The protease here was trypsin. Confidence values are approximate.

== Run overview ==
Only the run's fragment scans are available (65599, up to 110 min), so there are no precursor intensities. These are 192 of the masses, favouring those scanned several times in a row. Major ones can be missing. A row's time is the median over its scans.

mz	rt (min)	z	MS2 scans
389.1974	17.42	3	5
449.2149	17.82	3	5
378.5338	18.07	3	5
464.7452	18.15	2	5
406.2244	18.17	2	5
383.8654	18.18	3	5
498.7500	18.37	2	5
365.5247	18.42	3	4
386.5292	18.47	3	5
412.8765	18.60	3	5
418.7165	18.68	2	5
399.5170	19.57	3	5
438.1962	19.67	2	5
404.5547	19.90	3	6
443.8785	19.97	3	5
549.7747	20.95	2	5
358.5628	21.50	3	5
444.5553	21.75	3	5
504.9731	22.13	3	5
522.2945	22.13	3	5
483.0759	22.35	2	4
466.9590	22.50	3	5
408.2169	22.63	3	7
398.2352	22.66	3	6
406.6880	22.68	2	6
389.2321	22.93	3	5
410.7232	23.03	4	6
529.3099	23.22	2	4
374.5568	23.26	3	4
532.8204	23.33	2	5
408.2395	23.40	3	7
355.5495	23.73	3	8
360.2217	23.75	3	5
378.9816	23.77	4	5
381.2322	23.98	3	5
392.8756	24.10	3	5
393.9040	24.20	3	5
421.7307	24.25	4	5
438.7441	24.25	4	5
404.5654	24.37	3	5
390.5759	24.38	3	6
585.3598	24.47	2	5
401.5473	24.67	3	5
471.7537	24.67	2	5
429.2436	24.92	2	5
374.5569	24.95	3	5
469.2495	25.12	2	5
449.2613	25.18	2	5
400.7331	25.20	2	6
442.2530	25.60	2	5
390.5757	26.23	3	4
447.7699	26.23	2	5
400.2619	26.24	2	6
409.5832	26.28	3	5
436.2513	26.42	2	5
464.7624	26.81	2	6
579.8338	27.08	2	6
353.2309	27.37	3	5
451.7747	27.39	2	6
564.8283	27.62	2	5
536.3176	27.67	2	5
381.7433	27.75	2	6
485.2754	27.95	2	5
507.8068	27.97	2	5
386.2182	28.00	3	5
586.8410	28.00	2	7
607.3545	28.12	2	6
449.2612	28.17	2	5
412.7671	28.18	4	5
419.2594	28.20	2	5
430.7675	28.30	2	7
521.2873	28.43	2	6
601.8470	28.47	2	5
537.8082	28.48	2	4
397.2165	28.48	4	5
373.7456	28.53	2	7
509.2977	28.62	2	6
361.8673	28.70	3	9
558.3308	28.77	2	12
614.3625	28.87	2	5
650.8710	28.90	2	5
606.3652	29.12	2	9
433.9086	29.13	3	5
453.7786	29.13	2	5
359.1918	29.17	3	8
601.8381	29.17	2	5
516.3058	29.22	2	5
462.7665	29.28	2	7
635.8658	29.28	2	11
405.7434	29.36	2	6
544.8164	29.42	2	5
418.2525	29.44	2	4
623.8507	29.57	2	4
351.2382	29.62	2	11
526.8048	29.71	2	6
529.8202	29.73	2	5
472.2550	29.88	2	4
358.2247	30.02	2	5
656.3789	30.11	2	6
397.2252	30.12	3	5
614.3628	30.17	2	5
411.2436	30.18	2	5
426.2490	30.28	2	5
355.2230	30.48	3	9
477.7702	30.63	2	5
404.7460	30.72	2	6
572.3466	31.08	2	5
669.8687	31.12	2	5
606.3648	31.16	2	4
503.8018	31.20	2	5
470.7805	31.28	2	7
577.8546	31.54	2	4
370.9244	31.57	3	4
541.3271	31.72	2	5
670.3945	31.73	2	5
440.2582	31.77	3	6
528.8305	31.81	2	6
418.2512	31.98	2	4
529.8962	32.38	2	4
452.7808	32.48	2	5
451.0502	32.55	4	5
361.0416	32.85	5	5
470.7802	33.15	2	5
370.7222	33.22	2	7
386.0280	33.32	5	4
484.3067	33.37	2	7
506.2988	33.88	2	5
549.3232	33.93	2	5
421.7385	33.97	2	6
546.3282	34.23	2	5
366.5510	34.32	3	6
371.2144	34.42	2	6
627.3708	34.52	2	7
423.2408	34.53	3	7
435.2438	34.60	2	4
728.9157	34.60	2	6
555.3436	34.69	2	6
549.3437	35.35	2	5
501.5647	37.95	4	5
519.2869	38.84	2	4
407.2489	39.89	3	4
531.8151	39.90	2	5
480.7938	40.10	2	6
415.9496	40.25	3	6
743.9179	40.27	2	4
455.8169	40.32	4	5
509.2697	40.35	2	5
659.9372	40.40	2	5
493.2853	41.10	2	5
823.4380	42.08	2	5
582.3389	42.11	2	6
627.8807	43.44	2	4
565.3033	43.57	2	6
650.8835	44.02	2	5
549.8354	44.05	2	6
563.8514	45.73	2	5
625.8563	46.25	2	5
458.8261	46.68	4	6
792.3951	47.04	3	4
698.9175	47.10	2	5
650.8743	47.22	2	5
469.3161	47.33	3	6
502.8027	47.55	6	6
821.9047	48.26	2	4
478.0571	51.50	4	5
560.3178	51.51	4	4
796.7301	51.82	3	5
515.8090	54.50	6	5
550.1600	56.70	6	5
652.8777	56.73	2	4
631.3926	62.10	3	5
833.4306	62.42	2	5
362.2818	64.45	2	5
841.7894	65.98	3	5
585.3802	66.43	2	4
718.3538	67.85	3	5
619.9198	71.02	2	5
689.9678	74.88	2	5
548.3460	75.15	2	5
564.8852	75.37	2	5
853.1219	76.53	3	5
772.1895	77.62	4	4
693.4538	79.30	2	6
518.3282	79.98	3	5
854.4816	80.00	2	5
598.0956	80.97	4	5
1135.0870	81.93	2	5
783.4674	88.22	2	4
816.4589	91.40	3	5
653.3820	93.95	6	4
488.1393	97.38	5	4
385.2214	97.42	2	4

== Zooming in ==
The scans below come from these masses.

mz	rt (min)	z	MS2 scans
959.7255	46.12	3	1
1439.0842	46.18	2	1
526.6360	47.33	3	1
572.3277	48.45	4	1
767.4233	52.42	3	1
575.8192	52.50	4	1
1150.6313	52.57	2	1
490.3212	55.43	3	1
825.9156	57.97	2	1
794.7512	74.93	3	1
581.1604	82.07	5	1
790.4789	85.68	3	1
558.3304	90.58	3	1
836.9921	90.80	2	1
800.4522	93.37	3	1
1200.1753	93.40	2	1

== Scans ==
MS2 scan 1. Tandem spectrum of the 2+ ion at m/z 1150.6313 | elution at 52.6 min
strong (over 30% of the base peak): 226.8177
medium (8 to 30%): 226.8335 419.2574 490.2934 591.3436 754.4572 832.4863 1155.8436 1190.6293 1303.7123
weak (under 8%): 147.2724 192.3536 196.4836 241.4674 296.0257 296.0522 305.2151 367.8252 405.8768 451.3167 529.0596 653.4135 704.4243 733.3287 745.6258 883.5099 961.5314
Sequence: [+304.2071]-NATLQETQINETTTK[+304.2071] - secure
Labelled peaks: intact tag (305.2151); b1 (419.2574); y1 (451.3167); b2 (490.2934); b3 (591.3436); y3 (653.4135); b4 (704.4243); y4 (754.4572); b5 (832.4863); y5 (883.5099); b6 (961.5314); b8 (1190.6293); b9 (1303.7123)

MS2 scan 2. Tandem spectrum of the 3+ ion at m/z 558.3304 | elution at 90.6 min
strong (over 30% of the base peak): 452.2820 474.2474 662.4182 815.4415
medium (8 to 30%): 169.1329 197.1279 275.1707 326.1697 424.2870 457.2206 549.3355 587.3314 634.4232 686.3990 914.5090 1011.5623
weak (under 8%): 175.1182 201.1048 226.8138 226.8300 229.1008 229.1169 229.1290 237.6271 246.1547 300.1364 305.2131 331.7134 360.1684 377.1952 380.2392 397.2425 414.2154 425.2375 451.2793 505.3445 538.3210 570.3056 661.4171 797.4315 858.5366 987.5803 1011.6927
Sequence: [+304.2071]-FPLPVEVIPMAR - secure
Labelled peaks: int PV-CO (169.1329); y1 (175.1182); int PV (197.1279); int PM-CO (201.1048); int PM (229.1008); y4-NH3(2+) (229.1169); y2-NH3 (229.1290); y4(2+) (237.6271); y2 (246.1547); int PMA (300.1364); intact tag (305.2131); int PVE (326.1697); y3-NH3 (360.1684); y3 (377.1952); a1 (424.2870); int PVEV (425.2375); b1 (452.2820); y4-NH3 (457.2206); y4 (474.2474); int PVEVI (538.3210); b2 (549.3355); y5-NH3 (570.3056); y5 (587.3314); a3 (634.4232); b3 (662.4182); y6 (686.3990); y7-H2O (797.4315); y7 (815.4415); b5 (858.5366); y8 (914.5090); b6 (987.5803); y9 (1011.5623)

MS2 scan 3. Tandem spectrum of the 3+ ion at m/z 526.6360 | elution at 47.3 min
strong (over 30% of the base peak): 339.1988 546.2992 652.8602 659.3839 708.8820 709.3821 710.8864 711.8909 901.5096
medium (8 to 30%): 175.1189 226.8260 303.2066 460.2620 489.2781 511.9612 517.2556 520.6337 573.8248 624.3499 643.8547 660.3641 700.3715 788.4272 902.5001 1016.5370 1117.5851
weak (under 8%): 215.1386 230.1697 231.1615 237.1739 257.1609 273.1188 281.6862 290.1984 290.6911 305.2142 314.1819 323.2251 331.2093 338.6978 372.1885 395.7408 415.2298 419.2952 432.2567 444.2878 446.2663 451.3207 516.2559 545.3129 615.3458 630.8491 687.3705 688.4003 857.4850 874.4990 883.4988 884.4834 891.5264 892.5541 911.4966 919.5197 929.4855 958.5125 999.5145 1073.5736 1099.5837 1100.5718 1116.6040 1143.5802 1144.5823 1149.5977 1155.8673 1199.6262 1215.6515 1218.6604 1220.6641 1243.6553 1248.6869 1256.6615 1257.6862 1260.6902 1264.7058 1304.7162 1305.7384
Sequence: [+304.2071]-RTDLELGGTGVR - secure
Labelled peaks: y1 (175.1189); b1(2+) (231.1615); y2-NH3 (257.1609); int GGTG (273.1188); b2(2+) (281.6862); intact tag (305.2142); y3-NH3 (314.1819); y3 (331.2093); b3(2+) (339.1988); b4(2+) (395.7408); y4-NH3 (415.2298); y4 (432.2567); b5(2+) (460.2620); y5 (489.2781); precursor-H2O(3+) (520.6337); b7(2+) (545.3129); y6 (546.2992); b8(2+) (573.8248); b9-H2O(2+) (615.3458); b9(2+) (624.3499); b10-H2O(2+) (643.8547); b10(2+) (652.8602); y7 (659.3839); b3-NH3 (660.3641); y8 (788.4272); y9-H2O (883.4988); y9-NH3 (884.4834); a5 (891.5264); y9 (901.5096); b5 (919.5197); y10-NH3 (999.5145); y10 (1016.5370); y11-H2O (1099.5837); y11 (1117.5851); b10 (1304.7162)

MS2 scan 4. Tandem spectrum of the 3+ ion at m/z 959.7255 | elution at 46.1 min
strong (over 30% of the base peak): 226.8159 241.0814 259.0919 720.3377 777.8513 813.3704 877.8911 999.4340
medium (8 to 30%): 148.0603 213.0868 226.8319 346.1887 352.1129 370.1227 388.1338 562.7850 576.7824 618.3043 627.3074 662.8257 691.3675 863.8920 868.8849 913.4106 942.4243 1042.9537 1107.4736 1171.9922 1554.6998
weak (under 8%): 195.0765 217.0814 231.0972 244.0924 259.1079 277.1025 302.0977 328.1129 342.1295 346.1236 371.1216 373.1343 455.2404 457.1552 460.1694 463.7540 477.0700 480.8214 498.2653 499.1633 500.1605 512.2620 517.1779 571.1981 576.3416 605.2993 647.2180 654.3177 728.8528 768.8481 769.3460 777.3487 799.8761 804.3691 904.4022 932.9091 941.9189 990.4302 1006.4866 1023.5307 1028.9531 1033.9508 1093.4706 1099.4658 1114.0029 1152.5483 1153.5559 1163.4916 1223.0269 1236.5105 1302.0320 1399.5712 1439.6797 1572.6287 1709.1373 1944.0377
Sequence: [+304.2071]-RDDFANETADDAEAGDSEEEEEE - secure
Labelled peaks: y1 (148.0603); int ET-H2O (213.0868); int SE (217.0814); int ET (231.0972); int NE (244.0924); y2-H2O (259.0919); y2 (277.1025); int ADD (302.0977); int SEE-H2O (328.1129); int SEE (346.1236); b3(2+) (346.1887); int ADDA (373.1343); y3-H2O (388.1338); b5(2+) (455.2404); b6(2+) (512.2620); y4-H2O (517.1779); b2 (576.3416); b7(2+) (576.7824); b8-H2O(2+) (618.3043); b8(2+) (627.3074); b9-NH3(2+) (654.3177); b9(2+) (662.8257); b3 (691.3675); b10(2+) (720.3377); b11-H2O(2+) (768.8481); b11-NH3(2+) (769.3460); b11(2+) (777.8513); b12-H2O(2+) (804.3691); b12(2+) (813.3704); b13-H2O(2+) (868.8849); b13(2+) (877.8911); b14-H2O(2+) (904.4022); b14(2+) (913.4106); b15-H2O(2+) (932.9091); b15(2+) (941.9189); b15(2+) isotope (942.4243); b16-H2O(2+) (990.4302); b16(2+) (999.4340); b6-NH3 (1006.4866); b17-H2O(2+) (1033.9508); b17(2+) (1042.9537); b18(2+) (1107.4736); b7 (1152.5483); b7 isotope (1153.5559); b19(2+) (1171.9922); b20(2+) (1236.5105); b10 (1439.6797); b11 (1554.6998)

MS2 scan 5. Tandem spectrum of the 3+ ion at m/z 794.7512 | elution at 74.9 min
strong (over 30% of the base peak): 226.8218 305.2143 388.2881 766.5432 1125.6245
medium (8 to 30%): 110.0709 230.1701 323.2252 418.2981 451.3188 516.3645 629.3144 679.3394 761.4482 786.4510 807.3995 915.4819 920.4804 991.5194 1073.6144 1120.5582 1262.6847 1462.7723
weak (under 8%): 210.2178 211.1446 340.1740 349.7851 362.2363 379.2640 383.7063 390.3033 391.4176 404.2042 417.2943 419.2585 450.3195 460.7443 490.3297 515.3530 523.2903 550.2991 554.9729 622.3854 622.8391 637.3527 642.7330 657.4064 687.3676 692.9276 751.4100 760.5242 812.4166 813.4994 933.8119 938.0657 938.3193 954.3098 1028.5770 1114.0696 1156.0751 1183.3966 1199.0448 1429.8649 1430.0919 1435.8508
Sequence: [+304.2071]-NMEQIAEHPLEENLAALR - secure
Labelled peaks: H immonium (110.0709); intact tag (305.2143); b1 (419.2585); b2 (550.2991); y11-H2O(2+) (622.8391); b8(2+) (629.3144); y6 (657.4064); b3 (679.3394); y12-H2O(2+) (687.3676); y7 (786.4510); b4 (807.3995); y8 (915.4819); b5 (920.4804); b6 (991.5194); y9 (1028.5770); b7 (1120.5582); y10 (1125.6245); y11 (1262.6847); y13 (1462.7723)

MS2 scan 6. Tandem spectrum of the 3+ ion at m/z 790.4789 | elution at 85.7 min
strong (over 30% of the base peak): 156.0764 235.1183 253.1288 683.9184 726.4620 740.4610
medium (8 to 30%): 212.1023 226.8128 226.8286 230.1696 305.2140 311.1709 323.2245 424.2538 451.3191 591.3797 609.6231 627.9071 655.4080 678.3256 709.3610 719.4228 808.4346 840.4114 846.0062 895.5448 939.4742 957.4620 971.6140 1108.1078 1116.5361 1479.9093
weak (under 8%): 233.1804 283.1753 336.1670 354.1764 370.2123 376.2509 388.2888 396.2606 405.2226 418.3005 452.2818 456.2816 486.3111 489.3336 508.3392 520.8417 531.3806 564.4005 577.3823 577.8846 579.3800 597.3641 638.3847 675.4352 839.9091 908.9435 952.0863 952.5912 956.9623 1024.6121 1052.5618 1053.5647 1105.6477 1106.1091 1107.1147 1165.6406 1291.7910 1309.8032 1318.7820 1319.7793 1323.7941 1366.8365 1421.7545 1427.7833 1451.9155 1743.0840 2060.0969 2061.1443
Sequence: [+304.2071]-FK[+304.2071]SPLQGIPNVILTPH - secure
Labelled peaks: y1 (156.0764); int PN (212.1023); y2-H2O (235.1183); y2 (253.1288); intact tag (305.2140); int PNV (311.1709); y3-H2O (336.1670); y3 (354.1764); int IPNV (424.2538); b1 (452.2818); b3(2+) (486.3111); b5(2+) (591.3797); int PNVILT (638.3847); b6(2+) (655.4080); b7(2+) (683.9184); b8(2+) (740.4610); b10(2+) (846.0062); b11(2+) (895.5448); b12(2+) (952.0863); b12(2+) isotope (952.5912); b3 (971.6140); b6-H2O (1291.7910); b6 (1309.8032); b7 (1366.8365); a8 (1451.9155); b8 (1479.9093)

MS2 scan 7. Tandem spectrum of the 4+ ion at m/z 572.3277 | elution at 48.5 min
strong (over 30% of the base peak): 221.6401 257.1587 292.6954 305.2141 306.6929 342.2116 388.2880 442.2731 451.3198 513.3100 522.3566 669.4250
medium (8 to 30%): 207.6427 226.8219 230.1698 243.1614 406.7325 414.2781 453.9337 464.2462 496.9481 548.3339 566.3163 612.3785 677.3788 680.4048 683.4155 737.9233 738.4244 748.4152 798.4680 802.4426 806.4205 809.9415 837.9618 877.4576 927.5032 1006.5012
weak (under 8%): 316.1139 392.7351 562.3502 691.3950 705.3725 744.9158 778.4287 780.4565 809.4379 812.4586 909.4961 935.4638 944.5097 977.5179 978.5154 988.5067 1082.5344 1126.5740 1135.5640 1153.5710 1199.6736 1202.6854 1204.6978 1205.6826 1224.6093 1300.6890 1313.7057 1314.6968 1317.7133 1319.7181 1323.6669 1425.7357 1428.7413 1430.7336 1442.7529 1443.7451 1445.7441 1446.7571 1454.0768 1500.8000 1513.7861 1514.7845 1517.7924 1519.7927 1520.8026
Sequence: [+304.2071]-HAVAEDK[+304.2071]EEFAK[+304.2071] - secure
Labelled peaks: b1(2+) (221.6401); b2(2+) (257.1587); intact tag (305.2141); b3(2+) (306.6929); int AED (316.1139); b4(2+) (342.2116); b5(2+) (406.7325); a1 (414.2781); b1 (442.2731); y1 (451.3198); b7(3+) (453.9337); b6(2+) (464.2462); b8(3+) (496.9481); b2 (513.3100); y2 (522.3566); int DK[+304.2071] (548.3339); int K[+304.2071]E (562.3502); b3 (612.3785); y3 (669.4250); int EDK[+304.2071] (677.3788); b4 (683.4155); int K[+304.2071]EE (691.3950); y7(2+) (737.9233); y7(2+) isotope (738.4244); b8(2+) (744.9158); int AEDK[+304.2071] (748.4152); y4-H2O (780.4565); y4 (798.4680); y8(2+) (802.4426); int EDK[+304.2071]E (806.4205); b9(2+) (809.4379); b9(2+) isotope (809.9415); b5 (812.4586); y9(2+) (837.9618); y5-H2O (909.4961)

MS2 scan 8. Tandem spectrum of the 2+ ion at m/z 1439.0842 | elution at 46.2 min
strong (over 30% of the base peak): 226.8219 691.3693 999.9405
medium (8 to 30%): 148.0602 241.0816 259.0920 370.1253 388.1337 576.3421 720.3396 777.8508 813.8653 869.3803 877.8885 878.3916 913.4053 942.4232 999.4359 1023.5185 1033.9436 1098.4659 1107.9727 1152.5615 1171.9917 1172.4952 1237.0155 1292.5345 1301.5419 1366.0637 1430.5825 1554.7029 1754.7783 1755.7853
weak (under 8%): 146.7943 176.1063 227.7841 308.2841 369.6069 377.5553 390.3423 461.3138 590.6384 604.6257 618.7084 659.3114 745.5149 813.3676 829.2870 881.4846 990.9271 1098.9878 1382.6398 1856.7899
The same neutral mass as scan 4, in a different charge state and at about the same time. Shared peaks include that scan's b11, b11(2+), b12(2+), b13(2+), b14(2+), b16(2+), b19(2+) and y1.
Sequence: [+304.2071]-RDDFANETADDAEAGDSEEEEEE - secure
Labelled peaks: y1 (148.0602); y2-H2O (259.0920); y3-H2O (388.1337); b1 (461.3138); b2 (576.3421); b3 (691.3693); b11(2+) (777.8508); b12(2+) (813.3676); b12(2+) isotope (813.8653); b13-NH3(2+) (869.3803); b13(2+) (877.8885); b13(2+) isotope (878.3916); b14(2+) (913.4053); b16-NH3(2+) (990.9271); b16(2+) (999.4359); b16(2+) isotope (999.9405); b6 (1023.5185); b17-H2O(2+) (1033.9436); b18-H2O(2+) (1098.4659); b7 (1152.5615); b19(2+) (1171.9917); b19(2+) isotope (1172.4952); b21-NH3(2+) (1292.5345); precursor-NH3(2+) (1430.5825); b11 (1554.7029); b13 (1754.7783); b13 isotope (1755.7853)

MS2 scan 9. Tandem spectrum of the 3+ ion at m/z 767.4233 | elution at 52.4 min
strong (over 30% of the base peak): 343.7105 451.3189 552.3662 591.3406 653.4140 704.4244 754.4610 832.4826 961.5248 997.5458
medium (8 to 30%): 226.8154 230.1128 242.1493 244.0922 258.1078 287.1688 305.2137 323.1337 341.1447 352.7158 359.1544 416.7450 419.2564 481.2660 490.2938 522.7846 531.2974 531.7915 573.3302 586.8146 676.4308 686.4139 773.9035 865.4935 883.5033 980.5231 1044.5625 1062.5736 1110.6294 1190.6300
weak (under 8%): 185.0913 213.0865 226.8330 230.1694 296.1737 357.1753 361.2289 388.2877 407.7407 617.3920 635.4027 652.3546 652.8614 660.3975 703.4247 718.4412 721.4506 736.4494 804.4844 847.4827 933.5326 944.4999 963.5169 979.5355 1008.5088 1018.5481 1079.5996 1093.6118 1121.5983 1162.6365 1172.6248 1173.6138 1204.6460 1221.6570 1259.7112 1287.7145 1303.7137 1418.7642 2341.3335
The same neutral mass as scan 1, at another charge and at about the same time. The peaks in common include scan 1's b5, b6, b8, b9, y1, y3, y4 and y5.
Sequence: [+304.2071]-NATLQETQINETTTK[+304.2071] - secure
Labelled peaks: int TQ (230.1128); int LQ (242.1493); int NE (244.0922); int QE (258.1078); intact tag (305.2137); int QET-H2O (341.1447); int INE (357.1753); int QET (359.1544); b1 (419.2564); y1 (451.3189); b2 (490.2938); y2 (552.3662); b3-H2O (573.3302); b3 (591.3406); y3-H2O (635.4027); y3 (653.4140); a4 (676.4308); b4-H2O (686.4139); b4 (704.4244); y4-H2O (736.4494); y4 (754.4610); a5 (804.4844); b5 (832.4826); y5-H2O (865.4935); y5 (883.5033); a6 (933.5326); b6-NH3 (944.4999); b6 (961.5248); y6-H2O (979.5355); y6-NH3 (980.5231); y6 (997.5458); b7-H2O (1044.5625); b7 (1062.5736); y7-NH3 (1093.6118); y7 (1110.6294); a8 (1162.6365); b8-H2O (1172.6248); b8-NH3 (1173.6138); b8 (1190.6300); y8-NH3 (1221.6570); b9 (1303.7137)

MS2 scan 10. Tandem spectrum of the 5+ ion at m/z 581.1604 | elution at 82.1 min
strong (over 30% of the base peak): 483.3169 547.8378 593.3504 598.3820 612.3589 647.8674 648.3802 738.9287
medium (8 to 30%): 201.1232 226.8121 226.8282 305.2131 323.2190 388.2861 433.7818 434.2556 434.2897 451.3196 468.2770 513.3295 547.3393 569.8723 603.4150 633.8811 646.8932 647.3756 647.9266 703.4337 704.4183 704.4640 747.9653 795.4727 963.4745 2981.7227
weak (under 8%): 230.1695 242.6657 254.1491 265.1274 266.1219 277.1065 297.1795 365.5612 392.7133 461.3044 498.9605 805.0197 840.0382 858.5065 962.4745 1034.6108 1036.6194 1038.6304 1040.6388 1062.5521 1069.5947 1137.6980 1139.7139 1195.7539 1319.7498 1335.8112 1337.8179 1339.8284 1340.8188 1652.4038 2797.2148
Sequence: [+304.2071]-EK[+304.2071]VEEAISLVGLK[+304.2071]PLAHR - secure
Labelled peaks: int IS (201.1232); y5(2+) (297.1795); intact tag (305.2131); b2(2+) (433.7818); b1 (434.2556); b3(2+) (483.3169); y6(2+) (513.3295); b4(2+) (547.8378); y7(2+) (569.8723); y5 (593.3504); y8(2+) (598.3820); int GLK[+304.2071] (603.4150); b5(2+) (612.3589); b7(2+) (704.4183); y10(2+) (704.4640); b8-H2O(2+) (738.9287); b9-H2O(2+) (795.4727); y13(2+) (840.0382); y8 (1195.7539)

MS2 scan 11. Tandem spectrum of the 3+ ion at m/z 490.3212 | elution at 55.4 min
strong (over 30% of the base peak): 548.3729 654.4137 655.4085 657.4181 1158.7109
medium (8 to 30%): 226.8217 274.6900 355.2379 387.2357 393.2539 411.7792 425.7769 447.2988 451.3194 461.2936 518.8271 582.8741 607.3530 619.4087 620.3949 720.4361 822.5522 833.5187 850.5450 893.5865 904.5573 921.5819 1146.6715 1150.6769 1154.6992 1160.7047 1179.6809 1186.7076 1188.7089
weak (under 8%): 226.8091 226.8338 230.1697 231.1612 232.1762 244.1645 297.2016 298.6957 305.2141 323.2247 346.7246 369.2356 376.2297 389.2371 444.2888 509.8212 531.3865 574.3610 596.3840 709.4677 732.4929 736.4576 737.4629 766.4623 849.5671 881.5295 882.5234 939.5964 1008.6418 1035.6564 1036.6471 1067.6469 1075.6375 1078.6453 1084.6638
Sequence: [+304.2071]-RYILAPK[+304.2071] - secure
Labelled peaks: b1(2+) (231.1612); y2(2+) (274.6900); intact tag (305.2141); b3(2+) (369.2356); b4(2+) (425.7769); y1 (451.3194); b5(2+) (461.2936); b6(2+) (509.8212); y2 (548.3729); a2 (596.3840); b2-NH3 (607.3530); y3 (619.4087); a3 (709.4677); b3-NH3 (720.4361); y4 (732.4929); b3 (737.4629); a4 (822.5522); b4-NH3 (833.5187); b4 (850.5450); a5 (893.5865); b5-NH3 (904.5573); b5 (921.5819); y6 (1008.6418)

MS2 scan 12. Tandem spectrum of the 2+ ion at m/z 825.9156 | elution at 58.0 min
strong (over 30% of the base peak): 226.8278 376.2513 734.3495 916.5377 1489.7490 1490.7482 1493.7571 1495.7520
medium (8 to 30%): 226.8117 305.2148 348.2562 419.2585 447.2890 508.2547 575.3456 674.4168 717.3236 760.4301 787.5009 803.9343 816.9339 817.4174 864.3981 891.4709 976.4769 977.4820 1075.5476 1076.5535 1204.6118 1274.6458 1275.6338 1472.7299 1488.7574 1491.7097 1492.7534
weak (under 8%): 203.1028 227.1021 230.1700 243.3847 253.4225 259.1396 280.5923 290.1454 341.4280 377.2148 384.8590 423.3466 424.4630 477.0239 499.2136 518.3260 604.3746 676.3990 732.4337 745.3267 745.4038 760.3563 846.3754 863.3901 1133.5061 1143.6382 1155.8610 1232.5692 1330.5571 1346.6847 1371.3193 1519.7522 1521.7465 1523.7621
Sequence: [+304.2071]-NVNGAMPFPEDR - probable
Labelled peaks: y2 (290.1454); intact tag (305.2148); b1 (419.2585); y4-NH3 (499.2136); b2 (518.3260); a3 (604.3746); a5 (732.4337); y6 (760.3563); b5 (760.4301); b6 (891.4709); y10 (1133.5061); y11 (1232.5692)
Likely co-fragmented peptide: [+304.2071]-AAQVLEPEMTTR (2+), giving y3 (377.2148); b2 (447.2890); y4 (508.2547); b3 (575.3456); b4 (674.4168); y6 (734.3495); b5 (787.5009); y7 (863.3901); b6 (916.5377); y8 (976.4769); y9 (1075.5476); y11 (1274.6458)

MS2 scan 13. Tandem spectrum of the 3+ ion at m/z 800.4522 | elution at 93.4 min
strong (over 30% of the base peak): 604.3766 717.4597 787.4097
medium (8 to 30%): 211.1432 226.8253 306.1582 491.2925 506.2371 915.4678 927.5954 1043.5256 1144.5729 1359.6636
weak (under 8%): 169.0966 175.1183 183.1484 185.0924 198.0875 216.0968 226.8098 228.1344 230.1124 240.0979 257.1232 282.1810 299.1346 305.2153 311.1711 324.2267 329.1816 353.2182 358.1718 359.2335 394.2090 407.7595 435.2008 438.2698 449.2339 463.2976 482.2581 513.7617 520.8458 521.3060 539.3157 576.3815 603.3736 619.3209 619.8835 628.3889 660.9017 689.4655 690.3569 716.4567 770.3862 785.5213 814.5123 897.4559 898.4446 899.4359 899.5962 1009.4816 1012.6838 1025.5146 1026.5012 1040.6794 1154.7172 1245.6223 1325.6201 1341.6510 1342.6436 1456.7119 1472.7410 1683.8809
Sequence: [+304.2071]-WLIPLLNTTQQPALAEMR - secure
Labelled peaks: int PA (169.0966); y1 (175.1183); int IP-CO (183.1484); int NT-H2O (198.0875); int IP (211.1432); int NT (216.0968); int LN (228.1344); int TQ (230.1124); int QQ (257.1232); int PAL (282.1810); intact tag (305.2153); y2 (306.1582); int LNT-H2O (311.1711); int LIP (324.2267); int LNT (329.1816); int PALA (353.2182); int TQQ (358.1718); y7(2+) (394.2090); y3 (435.2008); int PLLN (438.2698); y8-H2O(2+) (449.2339); a1 (463.2976); int PALAE (482.2581); b1 (491.2925); y4 (506.2371); int PLLNT (539.3157); a2 (576.3815); b2 (604.3766); y5 (619.3209); a3 (689.4655); y6 (690.3569); b3 (717.4597); y7-NH3 (770.3862); y7 (787.4097); b4 (814.5123); y8-H2O (897.4559); y8-NH3 (898.4446); a5 (899.5962); y8 (915.4678); b5 (927.5954); a6 (1012.6838); y9-H2O (1025.5146); y9-NH3 (1026.5012); b6 (1040.6794); y9 (1043.5256); y10 (1144.5729); b7 (1154.7172); y11 (1245.6223); y12-H2O (1341.6510); y12-NH3 (1342.6436); y12 (1359.6636); y13 (1472.7410)

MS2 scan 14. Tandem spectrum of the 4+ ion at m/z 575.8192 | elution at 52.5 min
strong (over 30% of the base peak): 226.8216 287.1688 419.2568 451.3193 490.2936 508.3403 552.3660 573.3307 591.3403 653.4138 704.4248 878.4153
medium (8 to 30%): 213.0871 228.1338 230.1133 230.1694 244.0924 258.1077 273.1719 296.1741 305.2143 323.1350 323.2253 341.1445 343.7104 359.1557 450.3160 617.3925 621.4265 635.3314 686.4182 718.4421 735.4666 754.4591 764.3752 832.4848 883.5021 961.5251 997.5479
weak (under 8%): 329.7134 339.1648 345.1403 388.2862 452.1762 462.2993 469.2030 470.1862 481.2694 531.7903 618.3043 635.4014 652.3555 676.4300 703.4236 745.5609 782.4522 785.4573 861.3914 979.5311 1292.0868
Same neutral mass as scan 1, in a different charge state and at about the same time. The peaks in common include that scan's b3, b4, b5, b6, y1, y3, y4 and y5.
Sequence: [+304.2071]-NATLQETQINETTTK[+304.2071] - secure
Labelled peaks: int IN (228.1338); int TQ (230.1133); int NE (244.0924); int QE (258.1077); intact tag (305.2143); int QET-H2O (341.1445); int NET (345.1403); int QET (359.1557); b1 (419.2568); y1 (451.3193); a2 (462.2993); b2 (490.2936); y2 (552.3660); b3-H2O (573.3307); b3 (591.3403); y3-H2O (635.4014); y3 (653.4138); a4 (676.4300); b4-H2O (686.4182); b4 (704.4248); y4 (754.4591); b5 (832.4848); y5 (883.5021); b6 (961.5251); y6-H2O (979.5311); y6 (997.5479)

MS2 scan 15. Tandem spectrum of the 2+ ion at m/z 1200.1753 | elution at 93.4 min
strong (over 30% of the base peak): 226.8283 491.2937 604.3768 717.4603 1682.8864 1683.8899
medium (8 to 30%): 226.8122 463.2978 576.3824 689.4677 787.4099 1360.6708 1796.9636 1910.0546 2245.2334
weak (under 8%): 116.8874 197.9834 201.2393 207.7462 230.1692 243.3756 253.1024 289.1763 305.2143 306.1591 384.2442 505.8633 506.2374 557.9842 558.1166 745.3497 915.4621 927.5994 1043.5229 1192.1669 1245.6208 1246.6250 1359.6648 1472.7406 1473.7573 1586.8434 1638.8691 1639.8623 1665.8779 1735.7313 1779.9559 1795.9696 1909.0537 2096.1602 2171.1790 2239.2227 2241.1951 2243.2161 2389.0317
The same neutral mass as scan 13, in a different charge state and at about the same time. Shared peaks include that scan's y2, y4, y7, y8, y9, y11, y12 and y13.
Sequence: [+304.2071]-WLIPLLNTTQQPALAEMR - secure
Labelled peaks: intact tag (305.2143); y2 (306.1591); a1 (463.2978); b1 (491.2937); y4 (506.2374); a2 (576.3824); b2 (604.3768); a3 (689.4677); b3 (717.4603); y7 (787.4099); y8 (915.4621); b5 (927.5994); y9 (1043.5229); y11 (1245.6208); y11 isotope (1246.6250); y12 (1359.6648); y12 isotope (1360.6708); y13 (1472.7406); y15 (1682.8864); y16 (1795.9696); y16 isotope (1796.9636); y17 (1909.0537)

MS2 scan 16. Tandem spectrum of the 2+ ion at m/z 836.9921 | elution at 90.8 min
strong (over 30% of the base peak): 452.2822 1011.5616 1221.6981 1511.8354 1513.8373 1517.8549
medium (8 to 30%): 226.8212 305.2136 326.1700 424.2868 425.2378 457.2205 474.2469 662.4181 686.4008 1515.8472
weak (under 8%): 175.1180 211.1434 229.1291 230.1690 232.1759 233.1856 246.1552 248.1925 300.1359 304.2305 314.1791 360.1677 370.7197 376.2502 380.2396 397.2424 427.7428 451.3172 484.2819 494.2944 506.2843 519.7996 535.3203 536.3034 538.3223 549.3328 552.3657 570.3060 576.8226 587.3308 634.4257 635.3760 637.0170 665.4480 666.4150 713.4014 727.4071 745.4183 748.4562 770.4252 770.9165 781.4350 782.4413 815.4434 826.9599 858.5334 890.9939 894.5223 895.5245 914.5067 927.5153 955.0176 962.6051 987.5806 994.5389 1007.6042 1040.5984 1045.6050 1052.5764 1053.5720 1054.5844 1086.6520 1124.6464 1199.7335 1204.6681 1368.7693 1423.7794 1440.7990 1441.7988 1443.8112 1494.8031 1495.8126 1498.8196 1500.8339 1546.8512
The same neutral mass as scan 2, in a different charge state and at about the same time. Recurring here: that scan's y1, y2, y4, y5, y6, y7, y8 and y9.
Sequence: [+304.2071]-FPLPVEVIPMAR - secure
Labelled peaks: y1 (175.1180); int PL (211.1434); y2-NH3 (229.1291); y2 (246.1552); int PMA (300.1359); intact tag (305.2136); int PVE (326.1700); y3-NH3 (360.1677); a1 (424.2868); int PVEV (425.2378); b1 (452.2822); y4-NH3 (457.2205); y4 (474.2469); y9(2+) (506.2843); int PLPVE (536.3034); int PVEVI (538.3223); b2 (549.3328); y5-NH3 (570.3060); y5 (587.3308); a3 (634.4257); int PLPVEV (635.3760); b3 (662.4181); y6 (686.4008); y7 (815.4434); b5 (858.5334); y8 (914.5067); b6 (987.5806); y9-NH3 (994.5389); y9 (1011.5616); b7 (1086.6520); y10 (1124.6464); b8 (1199.7335); y11-NH3 (1204.6681); y11 (1221.6981)

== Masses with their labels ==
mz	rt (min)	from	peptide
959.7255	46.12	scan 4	[+304.2071]-RDDFANETADDAEAGDSEEEEEE
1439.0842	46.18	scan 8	[+304.2071]-RDDFANETADDAEAGDSEEEEEE
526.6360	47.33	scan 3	[+304.2071]-RTDLELGGTGVR
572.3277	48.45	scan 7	[+304.2071]-HAVAEDK[+304.2071]EEFAK[+304.2071]
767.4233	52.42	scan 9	[+304.2071]-NATLQETQINETTTK[+304.2071]
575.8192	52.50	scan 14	[+304.2071]-NATLQETQINETTTK[+304.2071]
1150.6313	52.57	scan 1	[+304.2071]-NATLQETQINETTTK[+304.2071]
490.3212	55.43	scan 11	[+304.2071]-RYILAPK[+304.2071]
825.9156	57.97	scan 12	[+304.2071]-NVNGAMPFPEDR
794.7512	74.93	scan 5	[+304.2071]-NMEQIAEHPLEENLAALR
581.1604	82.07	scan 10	[+304.2071]-EK[+304.2071]VEEAISLVGLK[+304.2071]PLAHR
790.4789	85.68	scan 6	[+304.2071]-FK[+304.2071]SPLQGIPNVILTPH
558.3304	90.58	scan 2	[+304.2071]-FPLPVEVIPMAR
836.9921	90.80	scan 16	[+304.2071]-FPLPVEVIPMAR
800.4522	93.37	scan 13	[+304.2071]-WLIPLLNTTQQPALAEMR
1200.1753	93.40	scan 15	[+304.2071]-WLIPLLNTTQQPALAEMR